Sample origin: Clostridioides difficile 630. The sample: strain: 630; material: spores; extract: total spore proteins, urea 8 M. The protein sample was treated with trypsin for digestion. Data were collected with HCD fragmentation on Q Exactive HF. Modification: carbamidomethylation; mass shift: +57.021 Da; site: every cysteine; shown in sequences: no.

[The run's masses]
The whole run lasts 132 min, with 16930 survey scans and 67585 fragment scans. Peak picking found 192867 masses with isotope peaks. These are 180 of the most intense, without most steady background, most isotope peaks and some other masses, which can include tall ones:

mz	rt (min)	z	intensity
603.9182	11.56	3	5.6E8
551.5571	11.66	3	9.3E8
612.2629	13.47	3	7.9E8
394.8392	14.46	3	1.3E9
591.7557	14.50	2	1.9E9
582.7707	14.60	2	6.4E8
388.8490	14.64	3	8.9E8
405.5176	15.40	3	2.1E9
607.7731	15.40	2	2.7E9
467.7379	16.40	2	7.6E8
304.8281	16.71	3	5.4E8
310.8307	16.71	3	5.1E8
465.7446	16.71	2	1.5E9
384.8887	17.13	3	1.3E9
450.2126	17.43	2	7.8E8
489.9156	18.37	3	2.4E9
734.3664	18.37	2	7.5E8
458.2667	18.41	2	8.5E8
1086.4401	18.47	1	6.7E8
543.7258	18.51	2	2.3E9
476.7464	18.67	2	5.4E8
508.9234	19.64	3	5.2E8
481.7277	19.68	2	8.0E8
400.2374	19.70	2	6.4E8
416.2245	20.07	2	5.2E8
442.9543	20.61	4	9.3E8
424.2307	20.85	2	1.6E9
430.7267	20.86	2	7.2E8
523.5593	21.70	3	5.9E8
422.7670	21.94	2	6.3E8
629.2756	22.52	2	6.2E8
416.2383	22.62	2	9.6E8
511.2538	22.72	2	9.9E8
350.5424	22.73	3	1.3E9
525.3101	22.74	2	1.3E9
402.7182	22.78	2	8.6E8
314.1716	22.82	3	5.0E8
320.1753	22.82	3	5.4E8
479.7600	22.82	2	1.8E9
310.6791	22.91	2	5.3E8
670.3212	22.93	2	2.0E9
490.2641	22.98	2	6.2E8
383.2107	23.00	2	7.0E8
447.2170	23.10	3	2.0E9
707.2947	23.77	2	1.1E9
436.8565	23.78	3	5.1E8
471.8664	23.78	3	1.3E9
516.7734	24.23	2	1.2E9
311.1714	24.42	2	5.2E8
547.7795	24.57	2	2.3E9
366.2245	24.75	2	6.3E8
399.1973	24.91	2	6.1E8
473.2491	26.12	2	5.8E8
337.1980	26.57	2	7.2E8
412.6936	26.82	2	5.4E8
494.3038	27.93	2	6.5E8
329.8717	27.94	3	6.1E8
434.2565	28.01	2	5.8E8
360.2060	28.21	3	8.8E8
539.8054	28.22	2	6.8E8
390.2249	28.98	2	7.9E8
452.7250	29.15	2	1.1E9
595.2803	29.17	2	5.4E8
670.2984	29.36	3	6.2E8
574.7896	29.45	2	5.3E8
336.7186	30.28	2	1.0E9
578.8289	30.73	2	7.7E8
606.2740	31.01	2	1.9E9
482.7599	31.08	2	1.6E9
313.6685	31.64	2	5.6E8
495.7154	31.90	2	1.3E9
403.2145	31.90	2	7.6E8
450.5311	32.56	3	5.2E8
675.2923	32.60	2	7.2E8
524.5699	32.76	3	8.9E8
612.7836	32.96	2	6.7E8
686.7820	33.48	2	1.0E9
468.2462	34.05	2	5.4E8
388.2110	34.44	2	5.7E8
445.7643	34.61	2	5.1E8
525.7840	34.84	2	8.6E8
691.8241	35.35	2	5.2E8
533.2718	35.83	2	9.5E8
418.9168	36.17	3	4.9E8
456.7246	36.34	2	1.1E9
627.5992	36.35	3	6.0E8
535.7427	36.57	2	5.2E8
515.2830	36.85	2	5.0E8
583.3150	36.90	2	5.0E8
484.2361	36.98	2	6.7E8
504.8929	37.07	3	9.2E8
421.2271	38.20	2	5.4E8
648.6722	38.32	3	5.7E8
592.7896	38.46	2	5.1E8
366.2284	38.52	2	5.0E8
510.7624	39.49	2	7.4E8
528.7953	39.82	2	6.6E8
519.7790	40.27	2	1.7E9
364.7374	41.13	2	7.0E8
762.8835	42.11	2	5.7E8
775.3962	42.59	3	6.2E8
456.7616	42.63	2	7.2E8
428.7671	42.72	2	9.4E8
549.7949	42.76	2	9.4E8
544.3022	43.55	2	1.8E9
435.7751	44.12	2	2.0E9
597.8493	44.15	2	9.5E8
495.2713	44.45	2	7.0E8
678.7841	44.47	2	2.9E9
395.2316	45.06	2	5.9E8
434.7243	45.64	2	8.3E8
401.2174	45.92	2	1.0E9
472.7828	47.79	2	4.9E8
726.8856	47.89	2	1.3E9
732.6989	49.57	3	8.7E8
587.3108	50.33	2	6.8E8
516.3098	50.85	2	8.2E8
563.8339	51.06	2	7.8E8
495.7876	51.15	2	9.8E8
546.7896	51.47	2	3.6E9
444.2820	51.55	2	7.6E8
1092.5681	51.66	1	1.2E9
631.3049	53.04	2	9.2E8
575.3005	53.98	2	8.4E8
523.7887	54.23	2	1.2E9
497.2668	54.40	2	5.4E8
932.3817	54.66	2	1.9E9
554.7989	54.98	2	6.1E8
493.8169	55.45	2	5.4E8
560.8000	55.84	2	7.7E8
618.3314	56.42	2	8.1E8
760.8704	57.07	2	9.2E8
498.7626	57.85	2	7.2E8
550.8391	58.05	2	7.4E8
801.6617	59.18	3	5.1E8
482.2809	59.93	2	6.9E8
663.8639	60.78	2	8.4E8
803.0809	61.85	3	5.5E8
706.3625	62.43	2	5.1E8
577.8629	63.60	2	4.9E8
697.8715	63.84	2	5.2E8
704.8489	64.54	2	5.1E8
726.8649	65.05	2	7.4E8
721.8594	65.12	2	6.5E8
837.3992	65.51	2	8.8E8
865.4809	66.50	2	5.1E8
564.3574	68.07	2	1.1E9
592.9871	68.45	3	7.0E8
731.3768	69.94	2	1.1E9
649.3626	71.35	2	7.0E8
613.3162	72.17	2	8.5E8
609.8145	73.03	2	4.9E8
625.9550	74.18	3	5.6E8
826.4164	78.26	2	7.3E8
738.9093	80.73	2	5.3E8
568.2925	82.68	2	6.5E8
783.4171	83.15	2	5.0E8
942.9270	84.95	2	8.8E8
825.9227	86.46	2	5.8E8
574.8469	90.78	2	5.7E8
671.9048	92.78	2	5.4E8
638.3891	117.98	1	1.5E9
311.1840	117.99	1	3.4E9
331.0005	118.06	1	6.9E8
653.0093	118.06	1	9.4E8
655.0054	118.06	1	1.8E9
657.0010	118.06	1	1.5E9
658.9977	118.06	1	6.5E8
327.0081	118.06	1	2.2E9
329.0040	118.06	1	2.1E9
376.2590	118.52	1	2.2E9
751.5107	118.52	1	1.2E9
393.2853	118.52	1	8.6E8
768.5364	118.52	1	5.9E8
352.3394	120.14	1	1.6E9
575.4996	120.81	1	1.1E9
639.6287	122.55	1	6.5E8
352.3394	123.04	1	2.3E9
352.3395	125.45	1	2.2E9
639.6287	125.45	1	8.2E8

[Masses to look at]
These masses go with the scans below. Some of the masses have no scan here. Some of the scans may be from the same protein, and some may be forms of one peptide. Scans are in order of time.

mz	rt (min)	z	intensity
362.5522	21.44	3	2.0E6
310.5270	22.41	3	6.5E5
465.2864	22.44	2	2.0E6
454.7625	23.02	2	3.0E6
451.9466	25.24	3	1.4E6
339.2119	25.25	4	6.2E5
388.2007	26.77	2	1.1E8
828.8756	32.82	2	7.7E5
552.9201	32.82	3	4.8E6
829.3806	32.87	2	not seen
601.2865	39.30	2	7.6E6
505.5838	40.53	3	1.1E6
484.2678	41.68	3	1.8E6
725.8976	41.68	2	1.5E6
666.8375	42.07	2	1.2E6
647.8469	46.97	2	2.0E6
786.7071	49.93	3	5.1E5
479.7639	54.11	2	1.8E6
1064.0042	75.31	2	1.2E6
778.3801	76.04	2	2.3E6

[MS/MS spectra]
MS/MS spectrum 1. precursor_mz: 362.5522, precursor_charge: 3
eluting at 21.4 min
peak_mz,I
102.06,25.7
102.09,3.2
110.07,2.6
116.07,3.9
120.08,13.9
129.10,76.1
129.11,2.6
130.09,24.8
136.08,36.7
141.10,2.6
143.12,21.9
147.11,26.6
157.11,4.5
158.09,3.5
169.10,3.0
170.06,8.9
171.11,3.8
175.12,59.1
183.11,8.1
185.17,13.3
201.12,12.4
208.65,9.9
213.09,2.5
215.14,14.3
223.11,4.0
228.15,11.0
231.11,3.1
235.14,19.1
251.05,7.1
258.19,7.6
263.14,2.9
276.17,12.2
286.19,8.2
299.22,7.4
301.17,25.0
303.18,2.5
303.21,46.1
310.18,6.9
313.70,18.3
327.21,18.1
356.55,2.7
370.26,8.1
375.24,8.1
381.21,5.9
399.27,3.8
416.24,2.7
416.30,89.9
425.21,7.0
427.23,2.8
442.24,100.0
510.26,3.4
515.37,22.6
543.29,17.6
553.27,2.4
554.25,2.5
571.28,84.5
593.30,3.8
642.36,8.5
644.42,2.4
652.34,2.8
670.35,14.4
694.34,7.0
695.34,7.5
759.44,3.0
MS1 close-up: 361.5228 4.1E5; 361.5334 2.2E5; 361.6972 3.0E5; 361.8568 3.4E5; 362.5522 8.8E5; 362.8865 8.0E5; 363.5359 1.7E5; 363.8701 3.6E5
Ions assigned:
y1+ 175.12
y2+ 303.21
y3+ 416.30
y3++ 208.65
y4+ 515.37
y4++ 258.19
y5+ 644.42
y6+ 759.44
b2+ 228.15
b3+ 327.21
b4+ 442.24
b5+ 571.28
b6+ 670.35
y1-H2O+ 157.11
y1-NH3+ 158.09
y2-NH3+ 286.19
y3-NH3+ 399.27
y5-H2O++ 313.70
b4-NH3+ 425.21
b5-H2O+ 553.27
b5-NH3+ 554.25
b6-H2O+ 652.34
a1+ 129.11
a3+ 299.22
a5+ 543.29
a6+ 642.36
parent-H2O+++ 356.55
internal AV-CO 143.12
internal AV 171.11
immonium E 102.06
Interpretation: RAVDEVLKR
Confidence: high
Alternatives: n/a
From: Alanine--tRNA ligase (CD630_21630, Q185V2)

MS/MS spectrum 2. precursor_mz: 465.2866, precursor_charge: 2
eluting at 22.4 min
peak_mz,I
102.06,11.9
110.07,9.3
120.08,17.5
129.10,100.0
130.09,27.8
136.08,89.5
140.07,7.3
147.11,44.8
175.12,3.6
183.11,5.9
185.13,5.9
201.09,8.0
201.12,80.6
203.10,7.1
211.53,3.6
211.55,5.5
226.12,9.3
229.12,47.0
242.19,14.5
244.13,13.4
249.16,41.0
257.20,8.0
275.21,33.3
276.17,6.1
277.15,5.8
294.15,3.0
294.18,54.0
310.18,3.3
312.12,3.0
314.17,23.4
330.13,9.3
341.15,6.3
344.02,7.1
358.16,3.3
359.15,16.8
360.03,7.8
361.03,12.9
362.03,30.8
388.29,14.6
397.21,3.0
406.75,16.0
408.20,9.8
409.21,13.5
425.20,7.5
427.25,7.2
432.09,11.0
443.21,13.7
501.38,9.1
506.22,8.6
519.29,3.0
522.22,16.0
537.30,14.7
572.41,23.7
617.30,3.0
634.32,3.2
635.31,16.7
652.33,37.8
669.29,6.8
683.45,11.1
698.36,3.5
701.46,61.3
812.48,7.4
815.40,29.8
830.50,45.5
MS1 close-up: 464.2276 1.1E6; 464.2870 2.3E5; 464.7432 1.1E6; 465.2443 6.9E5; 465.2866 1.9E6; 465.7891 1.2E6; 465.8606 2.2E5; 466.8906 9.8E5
Ions assigned:
y1+ 147.11
y2+ 275.21
y3+ 388.29
y4+ 501.38
y5+ 572.41
y6+ 701.46
y7+ 830.50
b2+ 229.12
b3+ 358.16
y1-H2O+ 129.10
y1-NH3+ 130.09
y2-H2O+ 257.20
y6-H2O+ 683.45
y7-H2O+ 812.48
y7-H2O++ 406.75
a2+ 201.12
internal EEA-H2O 312.12
internal EAL 314.17
internal EEA 330.13
internal EALI 427.25
internal EEAL 443.21
immonium E 102.06
Interpretation: VEEALIKK
Confidence: high
Alternatives: n/a
From: Alanine--tRNA ligase (CD630_21630, Q185V2)
Probable second peptide in the scan: LYDKDFK [z=2] - b2+ 277.15, y2+ 294.18, y3+ 409.21, y4+ 537.30, b5+ 635.31, y5+ 652.33, y6+ 815.40

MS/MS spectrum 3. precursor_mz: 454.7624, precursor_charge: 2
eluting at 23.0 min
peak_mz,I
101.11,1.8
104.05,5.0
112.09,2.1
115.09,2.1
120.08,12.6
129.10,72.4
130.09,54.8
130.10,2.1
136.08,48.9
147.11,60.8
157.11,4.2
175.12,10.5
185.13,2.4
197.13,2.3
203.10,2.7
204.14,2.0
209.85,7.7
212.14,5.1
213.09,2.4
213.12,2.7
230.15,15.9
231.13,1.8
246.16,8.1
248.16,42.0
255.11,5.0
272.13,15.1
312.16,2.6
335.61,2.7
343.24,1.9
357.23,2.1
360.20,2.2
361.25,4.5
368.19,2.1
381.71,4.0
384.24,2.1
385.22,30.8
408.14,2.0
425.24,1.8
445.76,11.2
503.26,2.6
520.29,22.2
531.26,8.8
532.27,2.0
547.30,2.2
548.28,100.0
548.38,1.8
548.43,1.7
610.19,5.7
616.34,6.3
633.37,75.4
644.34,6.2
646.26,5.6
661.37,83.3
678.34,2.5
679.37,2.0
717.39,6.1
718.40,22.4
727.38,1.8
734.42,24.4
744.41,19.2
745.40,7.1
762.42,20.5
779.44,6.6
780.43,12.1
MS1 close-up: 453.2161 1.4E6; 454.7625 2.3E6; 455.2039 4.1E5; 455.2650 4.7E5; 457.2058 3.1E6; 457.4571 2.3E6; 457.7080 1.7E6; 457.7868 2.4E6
Ions assigned:
y1+ 147.11
y2+ 248.16
y3+ 361.25
b2+ 272.13
b3+ 385.22
b4+ 548.28
b5+ 661.37
b6+ 762.42
b6++ 381.71
y1-H2O+ 129.10
y1-NH3+ 130.09
y2-H2O+ 230.15
y2-NH3+ 231.13
y3-H2O+ 343.24
b2-NH3+ 255.11
b3-NH3+ 368.19
b4-NH3+ 531.26
b5-NH3+ 644.34
b6-H2O+ 744.41
a3+ 357.23
a4+ 520.29
a5+ 633.37
a6+ 734.42
parent-H2O++ 445.76
immonium K 101.11
immonium R-NH3 112.09
immonium Y 136.08
Interpretation: RDIYLTK
Confidence: high
Alternatives: n/a
From: Alanine--tRNA ligase (CD630_21630, Q185V2)

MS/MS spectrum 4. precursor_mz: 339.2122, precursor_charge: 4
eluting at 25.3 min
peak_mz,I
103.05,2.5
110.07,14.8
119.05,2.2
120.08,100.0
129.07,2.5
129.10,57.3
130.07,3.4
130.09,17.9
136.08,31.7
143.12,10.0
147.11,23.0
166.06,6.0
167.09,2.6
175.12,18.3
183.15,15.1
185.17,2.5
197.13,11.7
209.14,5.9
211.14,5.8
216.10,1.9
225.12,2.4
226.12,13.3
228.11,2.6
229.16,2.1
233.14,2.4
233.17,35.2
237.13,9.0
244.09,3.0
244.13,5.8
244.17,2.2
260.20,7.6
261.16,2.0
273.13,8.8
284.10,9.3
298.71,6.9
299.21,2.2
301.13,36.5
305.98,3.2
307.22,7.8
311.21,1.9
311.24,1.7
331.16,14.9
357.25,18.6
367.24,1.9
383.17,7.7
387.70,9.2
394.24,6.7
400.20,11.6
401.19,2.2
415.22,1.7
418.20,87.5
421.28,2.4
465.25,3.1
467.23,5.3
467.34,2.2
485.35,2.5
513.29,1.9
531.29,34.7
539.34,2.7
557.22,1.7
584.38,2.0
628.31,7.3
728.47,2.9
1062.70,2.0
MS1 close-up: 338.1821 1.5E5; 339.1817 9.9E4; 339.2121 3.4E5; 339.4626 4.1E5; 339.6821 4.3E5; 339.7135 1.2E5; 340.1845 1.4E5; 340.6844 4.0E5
Ions assigned:
y1+ 147.11
y2+ 260.20
y3+ 357.25
y4+ 485.35
y5++ 307.22
y6+ 728.47
y7++ 421.28
y9++ 539.34
b4+ 513.29
y1-H2O+ 129.10
y1-NH3+ 130.09
y4-H2O+ 467.34
y5-NH3++ 298.71
immonium H 110.07
immonium Y 136.08
Interpretation: IYHVLDKKPIK
Confidence: high
Alternatives: n/a
From: Alanine--tRNA ligase (CD630_21630, Q185V2)

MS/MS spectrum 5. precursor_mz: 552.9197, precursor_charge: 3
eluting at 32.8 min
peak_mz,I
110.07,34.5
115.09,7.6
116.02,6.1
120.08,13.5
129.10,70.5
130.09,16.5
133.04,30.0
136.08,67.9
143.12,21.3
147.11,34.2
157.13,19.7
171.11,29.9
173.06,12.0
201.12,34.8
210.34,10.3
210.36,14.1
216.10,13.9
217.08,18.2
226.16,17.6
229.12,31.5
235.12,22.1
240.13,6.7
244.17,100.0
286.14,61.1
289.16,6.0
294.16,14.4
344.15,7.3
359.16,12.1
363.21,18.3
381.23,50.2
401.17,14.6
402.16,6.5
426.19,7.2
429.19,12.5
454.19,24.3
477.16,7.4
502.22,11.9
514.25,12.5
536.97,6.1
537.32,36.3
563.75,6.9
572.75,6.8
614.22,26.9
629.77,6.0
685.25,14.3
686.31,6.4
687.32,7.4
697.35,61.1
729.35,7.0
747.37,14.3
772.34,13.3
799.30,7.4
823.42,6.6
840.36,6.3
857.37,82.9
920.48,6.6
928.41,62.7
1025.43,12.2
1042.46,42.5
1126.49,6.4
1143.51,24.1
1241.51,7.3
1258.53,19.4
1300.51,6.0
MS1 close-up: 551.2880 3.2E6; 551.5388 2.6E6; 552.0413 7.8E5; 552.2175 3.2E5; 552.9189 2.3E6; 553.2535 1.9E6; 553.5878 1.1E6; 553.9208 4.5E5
Ions assigned:
y1+ 147.11
y2+ 244.17
y3+ 381.23
y5+ 537.32
y6+ 697.35
y7+ 857.37
y7++ 429.19
y8+ 928.41
y9+ 1042.46
y10+ 1143.51
y11+ 1258.53
y11++ 629.77
y12++ 686.31
y14++ 772.34
b2+ 171.11
b3+ 286.14
b5+ 514.25
b7+ 729.35
y1-H2O+ 129.10
y1-NH3+ 130.09
y2-H2O+ 226.16
y3-H2O+ 363.21
y7-NH3+ 840.36
y9-NH3+ 1025.43
y10-NH3+ 1126.49
y10-NH3++ 563.75
y11-NH3+ 1241.51
a2+ 143.12
internal GD 173.06
internal DL-CO 201.12
internal TN 216.10
internal DT 217.08
internal DL 229.12
internal HP 235.12
internal GVH 294.16
internal DLD 344.15
internal GDLD 401.17
internal DTNA 402.16
internal CGVH 454.19
internal CCGV 477.16
immonium H 110.07
immonium C(cam) 133.04
Interpretation: IGDLDTNACCGVHPK
Confidence: high
Alternatives: n/a
From: Alanine--tRNA ligase (CD630_21630, Q185V2)

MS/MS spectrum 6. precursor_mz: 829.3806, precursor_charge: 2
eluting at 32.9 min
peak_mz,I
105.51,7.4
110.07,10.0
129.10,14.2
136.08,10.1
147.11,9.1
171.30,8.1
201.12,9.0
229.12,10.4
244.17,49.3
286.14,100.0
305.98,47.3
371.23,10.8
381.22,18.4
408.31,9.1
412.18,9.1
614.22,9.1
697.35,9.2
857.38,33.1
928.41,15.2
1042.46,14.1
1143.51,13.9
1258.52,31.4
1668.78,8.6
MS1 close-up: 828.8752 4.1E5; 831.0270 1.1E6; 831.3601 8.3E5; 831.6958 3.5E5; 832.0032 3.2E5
Ions assigned:
y1+ 147.11
y2+ 244.17
y3+ 381.22
y6+ 697.35
y7+ 857.38
y8+ 928.41
y9+ 1042.46
y10+ 1143.51
y11+ 1258.52
b3+ 286.14
y1-H2O+ 129.10
internal DL-CO 201.12
internal DL 229.12
immonium H 110.07
Interpretation: IGDLDTNACCGVHPK as its M+1 isotope
Confidence: high
Alternatives: n/a
From: Alanine--tRNA ligase (CD630_21630, Q185V2)

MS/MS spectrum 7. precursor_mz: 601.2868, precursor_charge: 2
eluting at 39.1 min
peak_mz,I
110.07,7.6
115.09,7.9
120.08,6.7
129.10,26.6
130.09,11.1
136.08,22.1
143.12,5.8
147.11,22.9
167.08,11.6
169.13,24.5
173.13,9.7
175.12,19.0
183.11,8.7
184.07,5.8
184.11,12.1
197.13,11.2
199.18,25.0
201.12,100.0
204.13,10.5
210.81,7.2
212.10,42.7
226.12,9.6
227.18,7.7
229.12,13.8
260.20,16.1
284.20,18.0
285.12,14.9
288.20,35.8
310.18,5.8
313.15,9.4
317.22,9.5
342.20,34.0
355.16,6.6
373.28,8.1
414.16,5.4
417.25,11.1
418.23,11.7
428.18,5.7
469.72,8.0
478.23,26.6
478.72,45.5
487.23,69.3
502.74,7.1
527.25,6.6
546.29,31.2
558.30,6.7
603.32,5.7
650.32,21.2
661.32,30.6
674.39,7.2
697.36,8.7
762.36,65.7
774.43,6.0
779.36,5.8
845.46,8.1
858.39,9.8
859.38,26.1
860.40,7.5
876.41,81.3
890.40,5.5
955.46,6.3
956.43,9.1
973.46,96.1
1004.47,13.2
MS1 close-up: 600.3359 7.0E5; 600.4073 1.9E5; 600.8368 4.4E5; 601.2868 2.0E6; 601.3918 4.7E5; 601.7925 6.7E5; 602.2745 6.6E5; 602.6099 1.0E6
Ions assigned:
y1+ 175.12
y2+ 288.20
y3+ 417.25
y4+ 546.29
y5+ 661.32
y6+ 762.36
y7+ 876.41
y8+ 973.46
y8++ 487.23
b2+ 229.12
y7-H2O+ 858.39
y7-NH3+ 859.38
y8-NH3+ 956.43
y8-H2O++ 478.23
y8-NH3++ 478.72
a2+ 201.12
internal PN-CO 184.11
internal PN 212.10
internal PNT 313.15
internal PNTD 428.18
Interpretation: DLPNTDEEIR
Confidence: high
Alternatives: n/a
From: Alanine--tRNA ligase (CD630_21630, Q185V2)

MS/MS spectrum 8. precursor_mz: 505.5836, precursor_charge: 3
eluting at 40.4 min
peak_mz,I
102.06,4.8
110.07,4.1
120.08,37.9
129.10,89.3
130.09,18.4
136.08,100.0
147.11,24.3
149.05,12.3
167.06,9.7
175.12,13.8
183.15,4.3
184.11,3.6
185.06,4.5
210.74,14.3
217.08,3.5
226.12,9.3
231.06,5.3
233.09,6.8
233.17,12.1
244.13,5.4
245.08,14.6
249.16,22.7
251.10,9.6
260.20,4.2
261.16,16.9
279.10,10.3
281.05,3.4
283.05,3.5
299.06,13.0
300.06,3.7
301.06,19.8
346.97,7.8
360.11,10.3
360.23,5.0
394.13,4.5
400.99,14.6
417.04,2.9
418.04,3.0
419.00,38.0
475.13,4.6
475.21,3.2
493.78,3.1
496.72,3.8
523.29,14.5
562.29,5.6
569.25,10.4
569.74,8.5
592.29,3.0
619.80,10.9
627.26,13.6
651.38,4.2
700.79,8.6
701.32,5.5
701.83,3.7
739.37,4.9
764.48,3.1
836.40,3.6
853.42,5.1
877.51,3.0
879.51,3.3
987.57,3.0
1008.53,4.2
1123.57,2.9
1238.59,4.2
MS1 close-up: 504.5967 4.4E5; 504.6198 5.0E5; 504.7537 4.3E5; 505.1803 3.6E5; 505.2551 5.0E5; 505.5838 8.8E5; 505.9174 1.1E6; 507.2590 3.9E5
Ions assigned:
y1+ 147.11
y2+ 261.16
y3+ 360.23
y4+ 523.29
y5+ 651.38
y6+ 764.48
y7+ 879.51
y8+ 1008.53
y9+ 1123.57
y9++ 562.29
y10+ 1238.59
y10++ 619.80
b8++ 496.72
y1-H2O+ 129.10
y1-NH3+ 130.09
y2-NH3+ 244.13
b9-H2O++ 569.25
b9-NH3++ 569.74
a2+ 249.16
internal DDE 360.11
internal YDD 394.13
internal DDED 475.13
immonium E 102.06
immonium Y 136.08
Interpretation: IYDDEDLKYVNK
Confidence: high
Alternatives: n/a
From: Alanine--tRNA ligase (CD630_21630, Q185V2)

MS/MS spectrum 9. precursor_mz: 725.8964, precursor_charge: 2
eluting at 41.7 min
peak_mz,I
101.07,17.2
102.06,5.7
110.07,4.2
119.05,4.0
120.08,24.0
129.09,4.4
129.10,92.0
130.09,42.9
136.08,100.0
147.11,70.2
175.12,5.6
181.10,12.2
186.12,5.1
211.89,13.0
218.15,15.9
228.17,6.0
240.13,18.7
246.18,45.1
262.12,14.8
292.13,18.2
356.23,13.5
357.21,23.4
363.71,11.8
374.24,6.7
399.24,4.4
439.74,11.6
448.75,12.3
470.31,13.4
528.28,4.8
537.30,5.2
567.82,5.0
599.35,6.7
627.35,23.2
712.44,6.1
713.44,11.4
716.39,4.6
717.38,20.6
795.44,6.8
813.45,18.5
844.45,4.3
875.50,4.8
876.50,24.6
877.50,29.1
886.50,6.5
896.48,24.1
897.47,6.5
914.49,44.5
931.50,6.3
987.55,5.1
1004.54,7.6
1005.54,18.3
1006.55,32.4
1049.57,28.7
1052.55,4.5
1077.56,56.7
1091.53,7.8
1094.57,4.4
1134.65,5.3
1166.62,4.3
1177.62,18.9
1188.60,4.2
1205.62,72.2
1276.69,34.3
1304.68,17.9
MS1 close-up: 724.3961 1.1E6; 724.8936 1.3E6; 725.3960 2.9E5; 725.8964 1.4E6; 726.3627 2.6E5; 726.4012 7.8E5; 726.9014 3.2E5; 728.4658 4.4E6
Ions assigned:
y1+ 147.11
y2+ 246.18
y3+ 374.24
y4+ 537.30
b3+ 399.24
b4+ 528.28
b5+ 627.35
b6++ 363.71
b7+ 813.45
b8+ 914.49
b9+ 1077.56
b10+ 1205.62
b11+ 1304.68
y1-H2O+ 129.10
y1-NH3+ 130.09
y2-H2O+ 228.17
y3-H2O+ 356.23
y3-NH3+ 357.21
y11-H2O+ 1276.69
b7-H2O+ 795.44
b8-H2O+ 896.48
b8-NH3+ 897.47
b8-H2O++ 448.75
b10-NH3+ 1188.60
a8+ 886.50
a10+ 1177.62
parent-NH3++ 717.38
internal YQ 292.13
immonium Q 101.07
immonium E 102.06
immonium Y 136.08
Interpretation: RLEEVVSTYQVK
Confidence: high
Alternatives: n/a
From: Alanine--tRNA ligase (CD630_21630, Q185V2)
Probable second peptide in the scan: VSEKEYIEPVVR [z=2] - y1+ 175.12, y4+ 470.31, y5+ 599.35, y6+ 712.44, y7+ 875.50, y8+ 1004.54

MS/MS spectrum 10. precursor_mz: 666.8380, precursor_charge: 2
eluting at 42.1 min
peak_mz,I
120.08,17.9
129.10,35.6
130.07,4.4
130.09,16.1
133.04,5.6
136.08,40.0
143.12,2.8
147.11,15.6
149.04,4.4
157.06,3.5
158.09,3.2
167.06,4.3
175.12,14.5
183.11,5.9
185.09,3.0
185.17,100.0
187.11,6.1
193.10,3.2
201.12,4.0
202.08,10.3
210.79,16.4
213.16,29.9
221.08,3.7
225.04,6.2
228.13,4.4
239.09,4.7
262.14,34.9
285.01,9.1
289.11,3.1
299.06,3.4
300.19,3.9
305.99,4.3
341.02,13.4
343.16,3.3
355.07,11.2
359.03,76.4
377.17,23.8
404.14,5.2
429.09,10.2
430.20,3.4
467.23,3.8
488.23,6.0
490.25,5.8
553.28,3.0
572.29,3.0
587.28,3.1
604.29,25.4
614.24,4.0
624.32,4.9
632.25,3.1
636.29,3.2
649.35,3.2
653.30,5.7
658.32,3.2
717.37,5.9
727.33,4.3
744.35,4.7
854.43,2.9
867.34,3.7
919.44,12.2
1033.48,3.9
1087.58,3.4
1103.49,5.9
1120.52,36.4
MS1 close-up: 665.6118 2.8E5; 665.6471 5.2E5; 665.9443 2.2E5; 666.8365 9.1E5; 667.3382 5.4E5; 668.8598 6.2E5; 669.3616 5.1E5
Ions assigned: no ion series assigned
Interpretation: unassigned

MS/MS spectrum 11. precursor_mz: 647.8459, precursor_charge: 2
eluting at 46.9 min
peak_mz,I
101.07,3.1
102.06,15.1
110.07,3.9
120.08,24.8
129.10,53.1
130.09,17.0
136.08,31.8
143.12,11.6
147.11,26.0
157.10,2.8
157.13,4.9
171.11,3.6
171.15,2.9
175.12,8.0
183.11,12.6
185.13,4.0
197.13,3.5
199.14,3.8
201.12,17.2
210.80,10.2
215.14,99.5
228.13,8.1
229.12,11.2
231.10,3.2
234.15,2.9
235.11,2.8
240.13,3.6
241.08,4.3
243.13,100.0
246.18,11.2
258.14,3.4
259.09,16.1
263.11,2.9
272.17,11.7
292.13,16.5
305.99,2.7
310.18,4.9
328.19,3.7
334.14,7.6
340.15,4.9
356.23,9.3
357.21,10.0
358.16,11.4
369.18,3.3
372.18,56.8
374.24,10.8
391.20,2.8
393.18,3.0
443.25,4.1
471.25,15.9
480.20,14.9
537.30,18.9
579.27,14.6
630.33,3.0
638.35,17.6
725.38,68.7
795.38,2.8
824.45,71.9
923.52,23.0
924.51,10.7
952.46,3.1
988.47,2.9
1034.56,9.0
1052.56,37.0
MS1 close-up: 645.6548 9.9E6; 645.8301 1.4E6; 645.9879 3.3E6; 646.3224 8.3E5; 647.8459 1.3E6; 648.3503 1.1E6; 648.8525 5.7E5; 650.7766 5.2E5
Relative to scan 9, this peptide measures about 156.10 Da lighter. Shared peaks include scan 9's y1+, y2+, y3+ and y4+. Moved by the same mass: that scan's b3+ to 243.13 (b2+ here), b4+ to 372.18 (b3+ here), b5+ to 471.25 (b4+ here).
Ions assigned:
y1+ 147.11
y2+ 246.18
y3+ 374.24
y4+ 537.30
y5+ 638.35
y6+ 725.38
y7+ 824.45
y8+ 923.52
y9+ 1052.56
b2+ 243.13
b3+ 372.18
b4+ 471.25
y1-H2O+ 129.10
y1-NH3+ 130.09
y3-H2O+ 356.23
y3-NH3+ 357.21
y9-H2O+ 1034.56
a2+ 215.14
a4+ 443.25
internal VV-CO 171.15
internal VV 199.14
internal EV-CO 201.12
internal QV 228.13
internal EV 229.12
internal EE-CO 231.10
internal EE-H2O 241.08
internal EE 259.09
internal YQ 292.13
internal EVV-H2O 310.18
internal EVV 328.19
internal EEV-H2O 340.15
internal EEV 358.16
internal TYQ 393.18
immonium Q 101.07
immonium E 102.06
immonium Y 136.08
Interpretation: LEEVVSTYQVK
Confidence: high
Alternatives: n/a
From: Alanine--tRNA ligase (CD630_21630, Q185V2)

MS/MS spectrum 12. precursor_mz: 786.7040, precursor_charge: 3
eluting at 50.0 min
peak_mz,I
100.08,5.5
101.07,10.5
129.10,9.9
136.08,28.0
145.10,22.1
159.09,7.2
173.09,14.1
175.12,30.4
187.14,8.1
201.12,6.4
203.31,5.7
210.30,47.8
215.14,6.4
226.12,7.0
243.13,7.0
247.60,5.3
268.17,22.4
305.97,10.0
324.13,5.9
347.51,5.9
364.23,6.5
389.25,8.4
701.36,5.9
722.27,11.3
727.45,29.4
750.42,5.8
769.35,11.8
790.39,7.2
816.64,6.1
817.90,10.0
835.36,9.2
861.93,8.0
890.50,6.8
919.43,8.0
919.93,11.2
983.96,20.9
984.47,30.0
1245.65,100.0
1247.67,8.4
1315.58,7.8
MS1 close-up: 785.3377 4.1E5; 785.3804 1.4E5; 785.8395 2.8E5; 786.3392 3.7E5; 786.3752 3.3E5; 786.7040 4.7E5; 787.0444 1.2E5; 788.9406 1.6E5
Ions assigned: no ion series assigned
Interpretation: unknown

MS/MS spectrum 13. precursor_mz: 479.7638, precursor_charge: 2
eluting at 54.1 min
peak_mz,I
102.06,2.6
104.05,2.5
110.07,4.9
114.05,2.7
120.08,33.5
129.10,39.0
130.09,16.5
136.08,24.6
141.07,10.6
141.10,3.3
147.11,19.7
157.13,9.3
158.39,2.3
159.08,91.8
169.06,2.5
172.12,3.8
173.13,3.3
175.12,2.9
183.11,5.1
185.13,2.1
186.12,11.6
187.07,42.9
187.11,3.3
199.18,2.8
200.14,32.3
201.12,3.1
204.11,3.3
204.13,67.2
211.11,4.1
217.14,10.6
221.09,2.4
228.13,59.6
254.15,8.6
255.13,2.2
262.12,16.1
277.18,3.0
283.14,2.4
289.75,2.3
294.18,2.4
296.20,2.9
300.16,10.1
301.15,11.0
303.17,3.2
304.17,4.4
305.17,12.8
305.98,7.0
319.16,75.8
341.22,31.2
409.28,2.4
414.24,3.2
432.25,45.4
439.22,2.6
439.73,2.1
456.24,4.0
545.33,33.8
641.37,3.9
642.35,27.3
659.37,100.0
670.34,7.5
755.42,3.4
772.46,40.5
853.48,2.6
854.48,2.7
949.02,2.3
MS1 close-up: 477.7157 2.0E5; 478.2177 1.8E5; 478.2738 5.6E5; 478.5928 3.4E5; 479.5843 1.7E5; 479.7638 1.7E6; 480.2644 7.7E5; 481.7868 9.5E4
Ions assigned:
y1+ 147.11
y2+ 204.13
y3+ 319.16
y4+ 432.25
y5+ 545.33
y6+ 659.37
y7+ 772.46
b2+ 187.07
b3+ 300.16
y1-H2O+ 129.10
y1-NH3+ 130.09
y2-H2O+ 186.12
y2-NH3+ 187.11
y3-H2O+ 301.15
y6-H2O+ 641.37
y6-NH3+ 642.35
y7-NH3+ 755.42
b2-H2O+ 169.06
a2+ 159.08
internal AI-CO 157.13
internal AI 185.13
internal IN-CO 200.14
internal IN 228.13
internal INL 341.22
internal NLID 456.24
Interpretation: DAINLIDGK
Confidence: high
Alternatives: n/a
From: Alanine--tRNA ligase (CD630_21630, Q185V2)

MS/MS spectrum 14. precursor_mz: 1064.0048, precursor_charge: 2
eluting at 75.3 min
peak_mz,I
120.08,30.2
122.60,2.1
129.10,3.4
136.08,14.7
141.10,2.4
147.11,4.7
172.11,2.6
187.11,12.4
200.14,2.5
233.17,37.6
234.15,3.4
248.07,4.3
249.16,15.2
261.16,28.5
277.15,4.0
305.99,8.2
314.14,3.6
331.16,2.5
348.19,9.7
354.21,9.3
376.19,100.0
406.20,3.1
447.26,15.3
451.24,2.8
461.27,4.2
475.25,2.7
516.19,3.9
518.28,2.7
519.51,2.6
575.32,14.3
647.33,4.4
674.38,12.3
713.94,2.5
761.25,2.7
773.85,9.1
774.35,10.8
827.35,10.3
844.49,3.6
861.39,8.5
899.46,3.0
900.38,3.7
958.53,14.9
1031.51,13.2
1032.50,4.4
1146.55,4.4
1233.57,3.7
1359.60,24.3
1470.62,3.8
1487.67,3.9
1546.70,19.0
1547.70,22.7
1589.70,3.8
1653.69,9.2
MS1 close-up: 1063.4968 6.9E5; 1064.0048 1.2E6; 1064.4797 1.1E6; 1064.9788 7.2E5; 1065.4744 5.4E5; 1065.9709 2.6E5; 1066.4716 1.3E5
Ions assigned:
y1+ 147.11
y2+ 234.15
y3+ 348.19
y4+ 461.27
y5+ 575.32
y6+ 674.38
y8+ 844.49
y9+ 958.53
b2+ 277.15
y1-H2O+ 129.10
y3-NH3+ 331.16
a2+ 249.16
immonium Y 136.08
Interpretation: YLSCSEEDAINGIVNLNSK as its M+1 isotope
Confidence: high
Alternatives: n/a
From: Alanine--tRNA ligase (CD630_21630, Q185V2)

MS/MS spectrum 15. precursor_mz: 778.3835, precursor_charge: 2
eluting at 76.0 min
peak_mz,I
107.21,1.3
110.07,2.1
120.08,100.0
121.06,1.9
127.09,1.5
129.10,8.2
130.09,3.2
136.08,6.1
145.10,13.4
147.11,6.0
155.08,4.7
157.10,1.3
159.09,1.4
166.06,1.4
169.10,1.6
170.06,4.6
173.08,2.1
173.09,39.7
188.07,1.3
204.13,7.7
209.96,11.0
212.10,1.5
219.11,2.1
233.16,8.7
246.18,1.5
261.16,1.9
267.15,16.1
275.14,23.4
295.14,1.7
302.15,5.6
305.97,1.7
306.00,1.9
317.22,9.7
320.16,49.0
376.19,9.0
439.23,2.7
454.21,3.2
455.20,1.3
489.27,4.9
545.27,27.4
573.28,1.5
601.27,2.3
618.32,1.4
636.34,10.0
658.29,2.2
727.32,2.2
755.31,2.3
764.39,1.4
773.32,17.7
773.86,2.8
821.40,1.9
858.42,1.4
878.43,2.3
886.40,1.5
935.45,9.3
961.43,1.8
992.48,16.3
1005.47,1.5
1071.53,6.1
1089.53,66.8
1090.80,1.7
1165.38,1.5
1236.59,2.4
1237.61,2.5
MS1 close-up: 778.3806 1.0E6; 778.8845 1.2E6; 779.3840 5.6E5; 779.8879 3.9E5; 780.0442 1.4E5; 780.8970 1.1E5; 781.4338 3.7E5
Ions assigned:
y1+ 147.11
y2+ 204.13
y3+ 317.22
y5+ 489.27
y6+ 636.34
y7+ 764.39
y9+ 878.43
y10+ 935.45
y11+ 992.48
y12+ 1089.53
y12++ 545.27
y13+ 1236.59
b2+ 173.09
b3+ 320.16
y1-H2O+ 129.10
y1-NH3+ 130.09
y12-H2O+ 1071.53
b2-H2O+ 155.08
b3-H2O+ 302.15
a2+ 145.10
internal PGG 212.10
internal AF 219.11
internal FF-CO 267.15
internal FF 295.14
internal PGGGGQ 454.21
immonium F 120.08
Interpretation: TAFFPGGGGQFGDLGK
Confidence: high
Alternatives: n/a
From: Alanine--tRNA ligase (CD630_21630, Q185V2)

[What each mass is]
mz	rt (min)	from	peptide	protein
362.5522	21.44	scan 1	RAVDEVLKR	Alanine--tRNA ligase (Q185V2)
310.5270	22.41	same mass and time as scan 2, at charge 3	VEEALIKK	Alanine--tRNA ligase (Q185V2)
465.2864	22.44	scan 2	VEEALIKK	Alanine--tRNA ligase (Q185V2)
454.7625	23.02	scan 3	RDIYLTK	Alanine--tRNA ligase (Q185V2)
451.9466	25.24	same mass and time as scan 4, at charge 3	IYHVLDKKPIK	Alanine--tRNA ligase (Q185V2)
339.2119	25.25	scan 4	IYHVLDKKPIK	Alanine--tRNA ligase (Q185V2)
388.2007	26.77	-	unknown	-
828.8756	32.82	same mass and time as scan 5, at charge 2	IGDLDTNACCGVHPK	Alanine--tRNA ligase (Q185V2)
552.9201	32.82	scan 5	IGDLDTNACCGVHPK	Alanine--tRNA ligase (Q185V2)
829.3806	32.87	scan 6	IGDLDTNACCGVHPK as its M+1 isotope	Alanine--tRNA ligase (Q185V2)
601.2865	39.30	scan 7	DLPNTDEEIR	Alanine--tRNA ligase (Q185V2)
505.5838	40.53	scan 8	IYDDEDLKYVNK	Alanine--tRNA ligase (Q185V2)
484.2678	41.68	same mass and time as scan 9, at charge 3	RLEEVVSTYQVK	Alanine--tRNA ligase (Q185V2)
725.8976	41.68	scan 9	RLEEVVSTYQVK	Alanine--tRNA ligase (Q185V2)
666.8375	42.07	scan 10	unknown	-
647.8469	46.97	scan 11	LEEVVSTYQVK	Alanine--tRNA ligase (Q185V2)
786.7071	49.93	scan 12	unknown	-
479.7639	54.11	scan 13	DAINLIDGK	Alanine--tRNA ligase (Q185V2)
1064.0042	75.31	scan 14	YLSCSEEDAINGIVNLNSK as its M+1 isotope	Alanine--tRNA ligase (Q185V2)
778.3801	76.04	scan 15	TAFFPGGGGQFGDLGK	Alanine--tRNA ligase (Q185V2)

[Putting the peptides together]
- Scans 1, 2, 3, 4, 5, 6, 7, 8, 9, 11, 13, 14 and 15: 12 peptides of Alanine--tRNA ligase (CD630_21630, Q185V2). These scans cover residues 35-50, 66-76, 172-181, 185-199, 228-242, 246-272, 274-285, 303-314 and 358-366 of its 399 residues.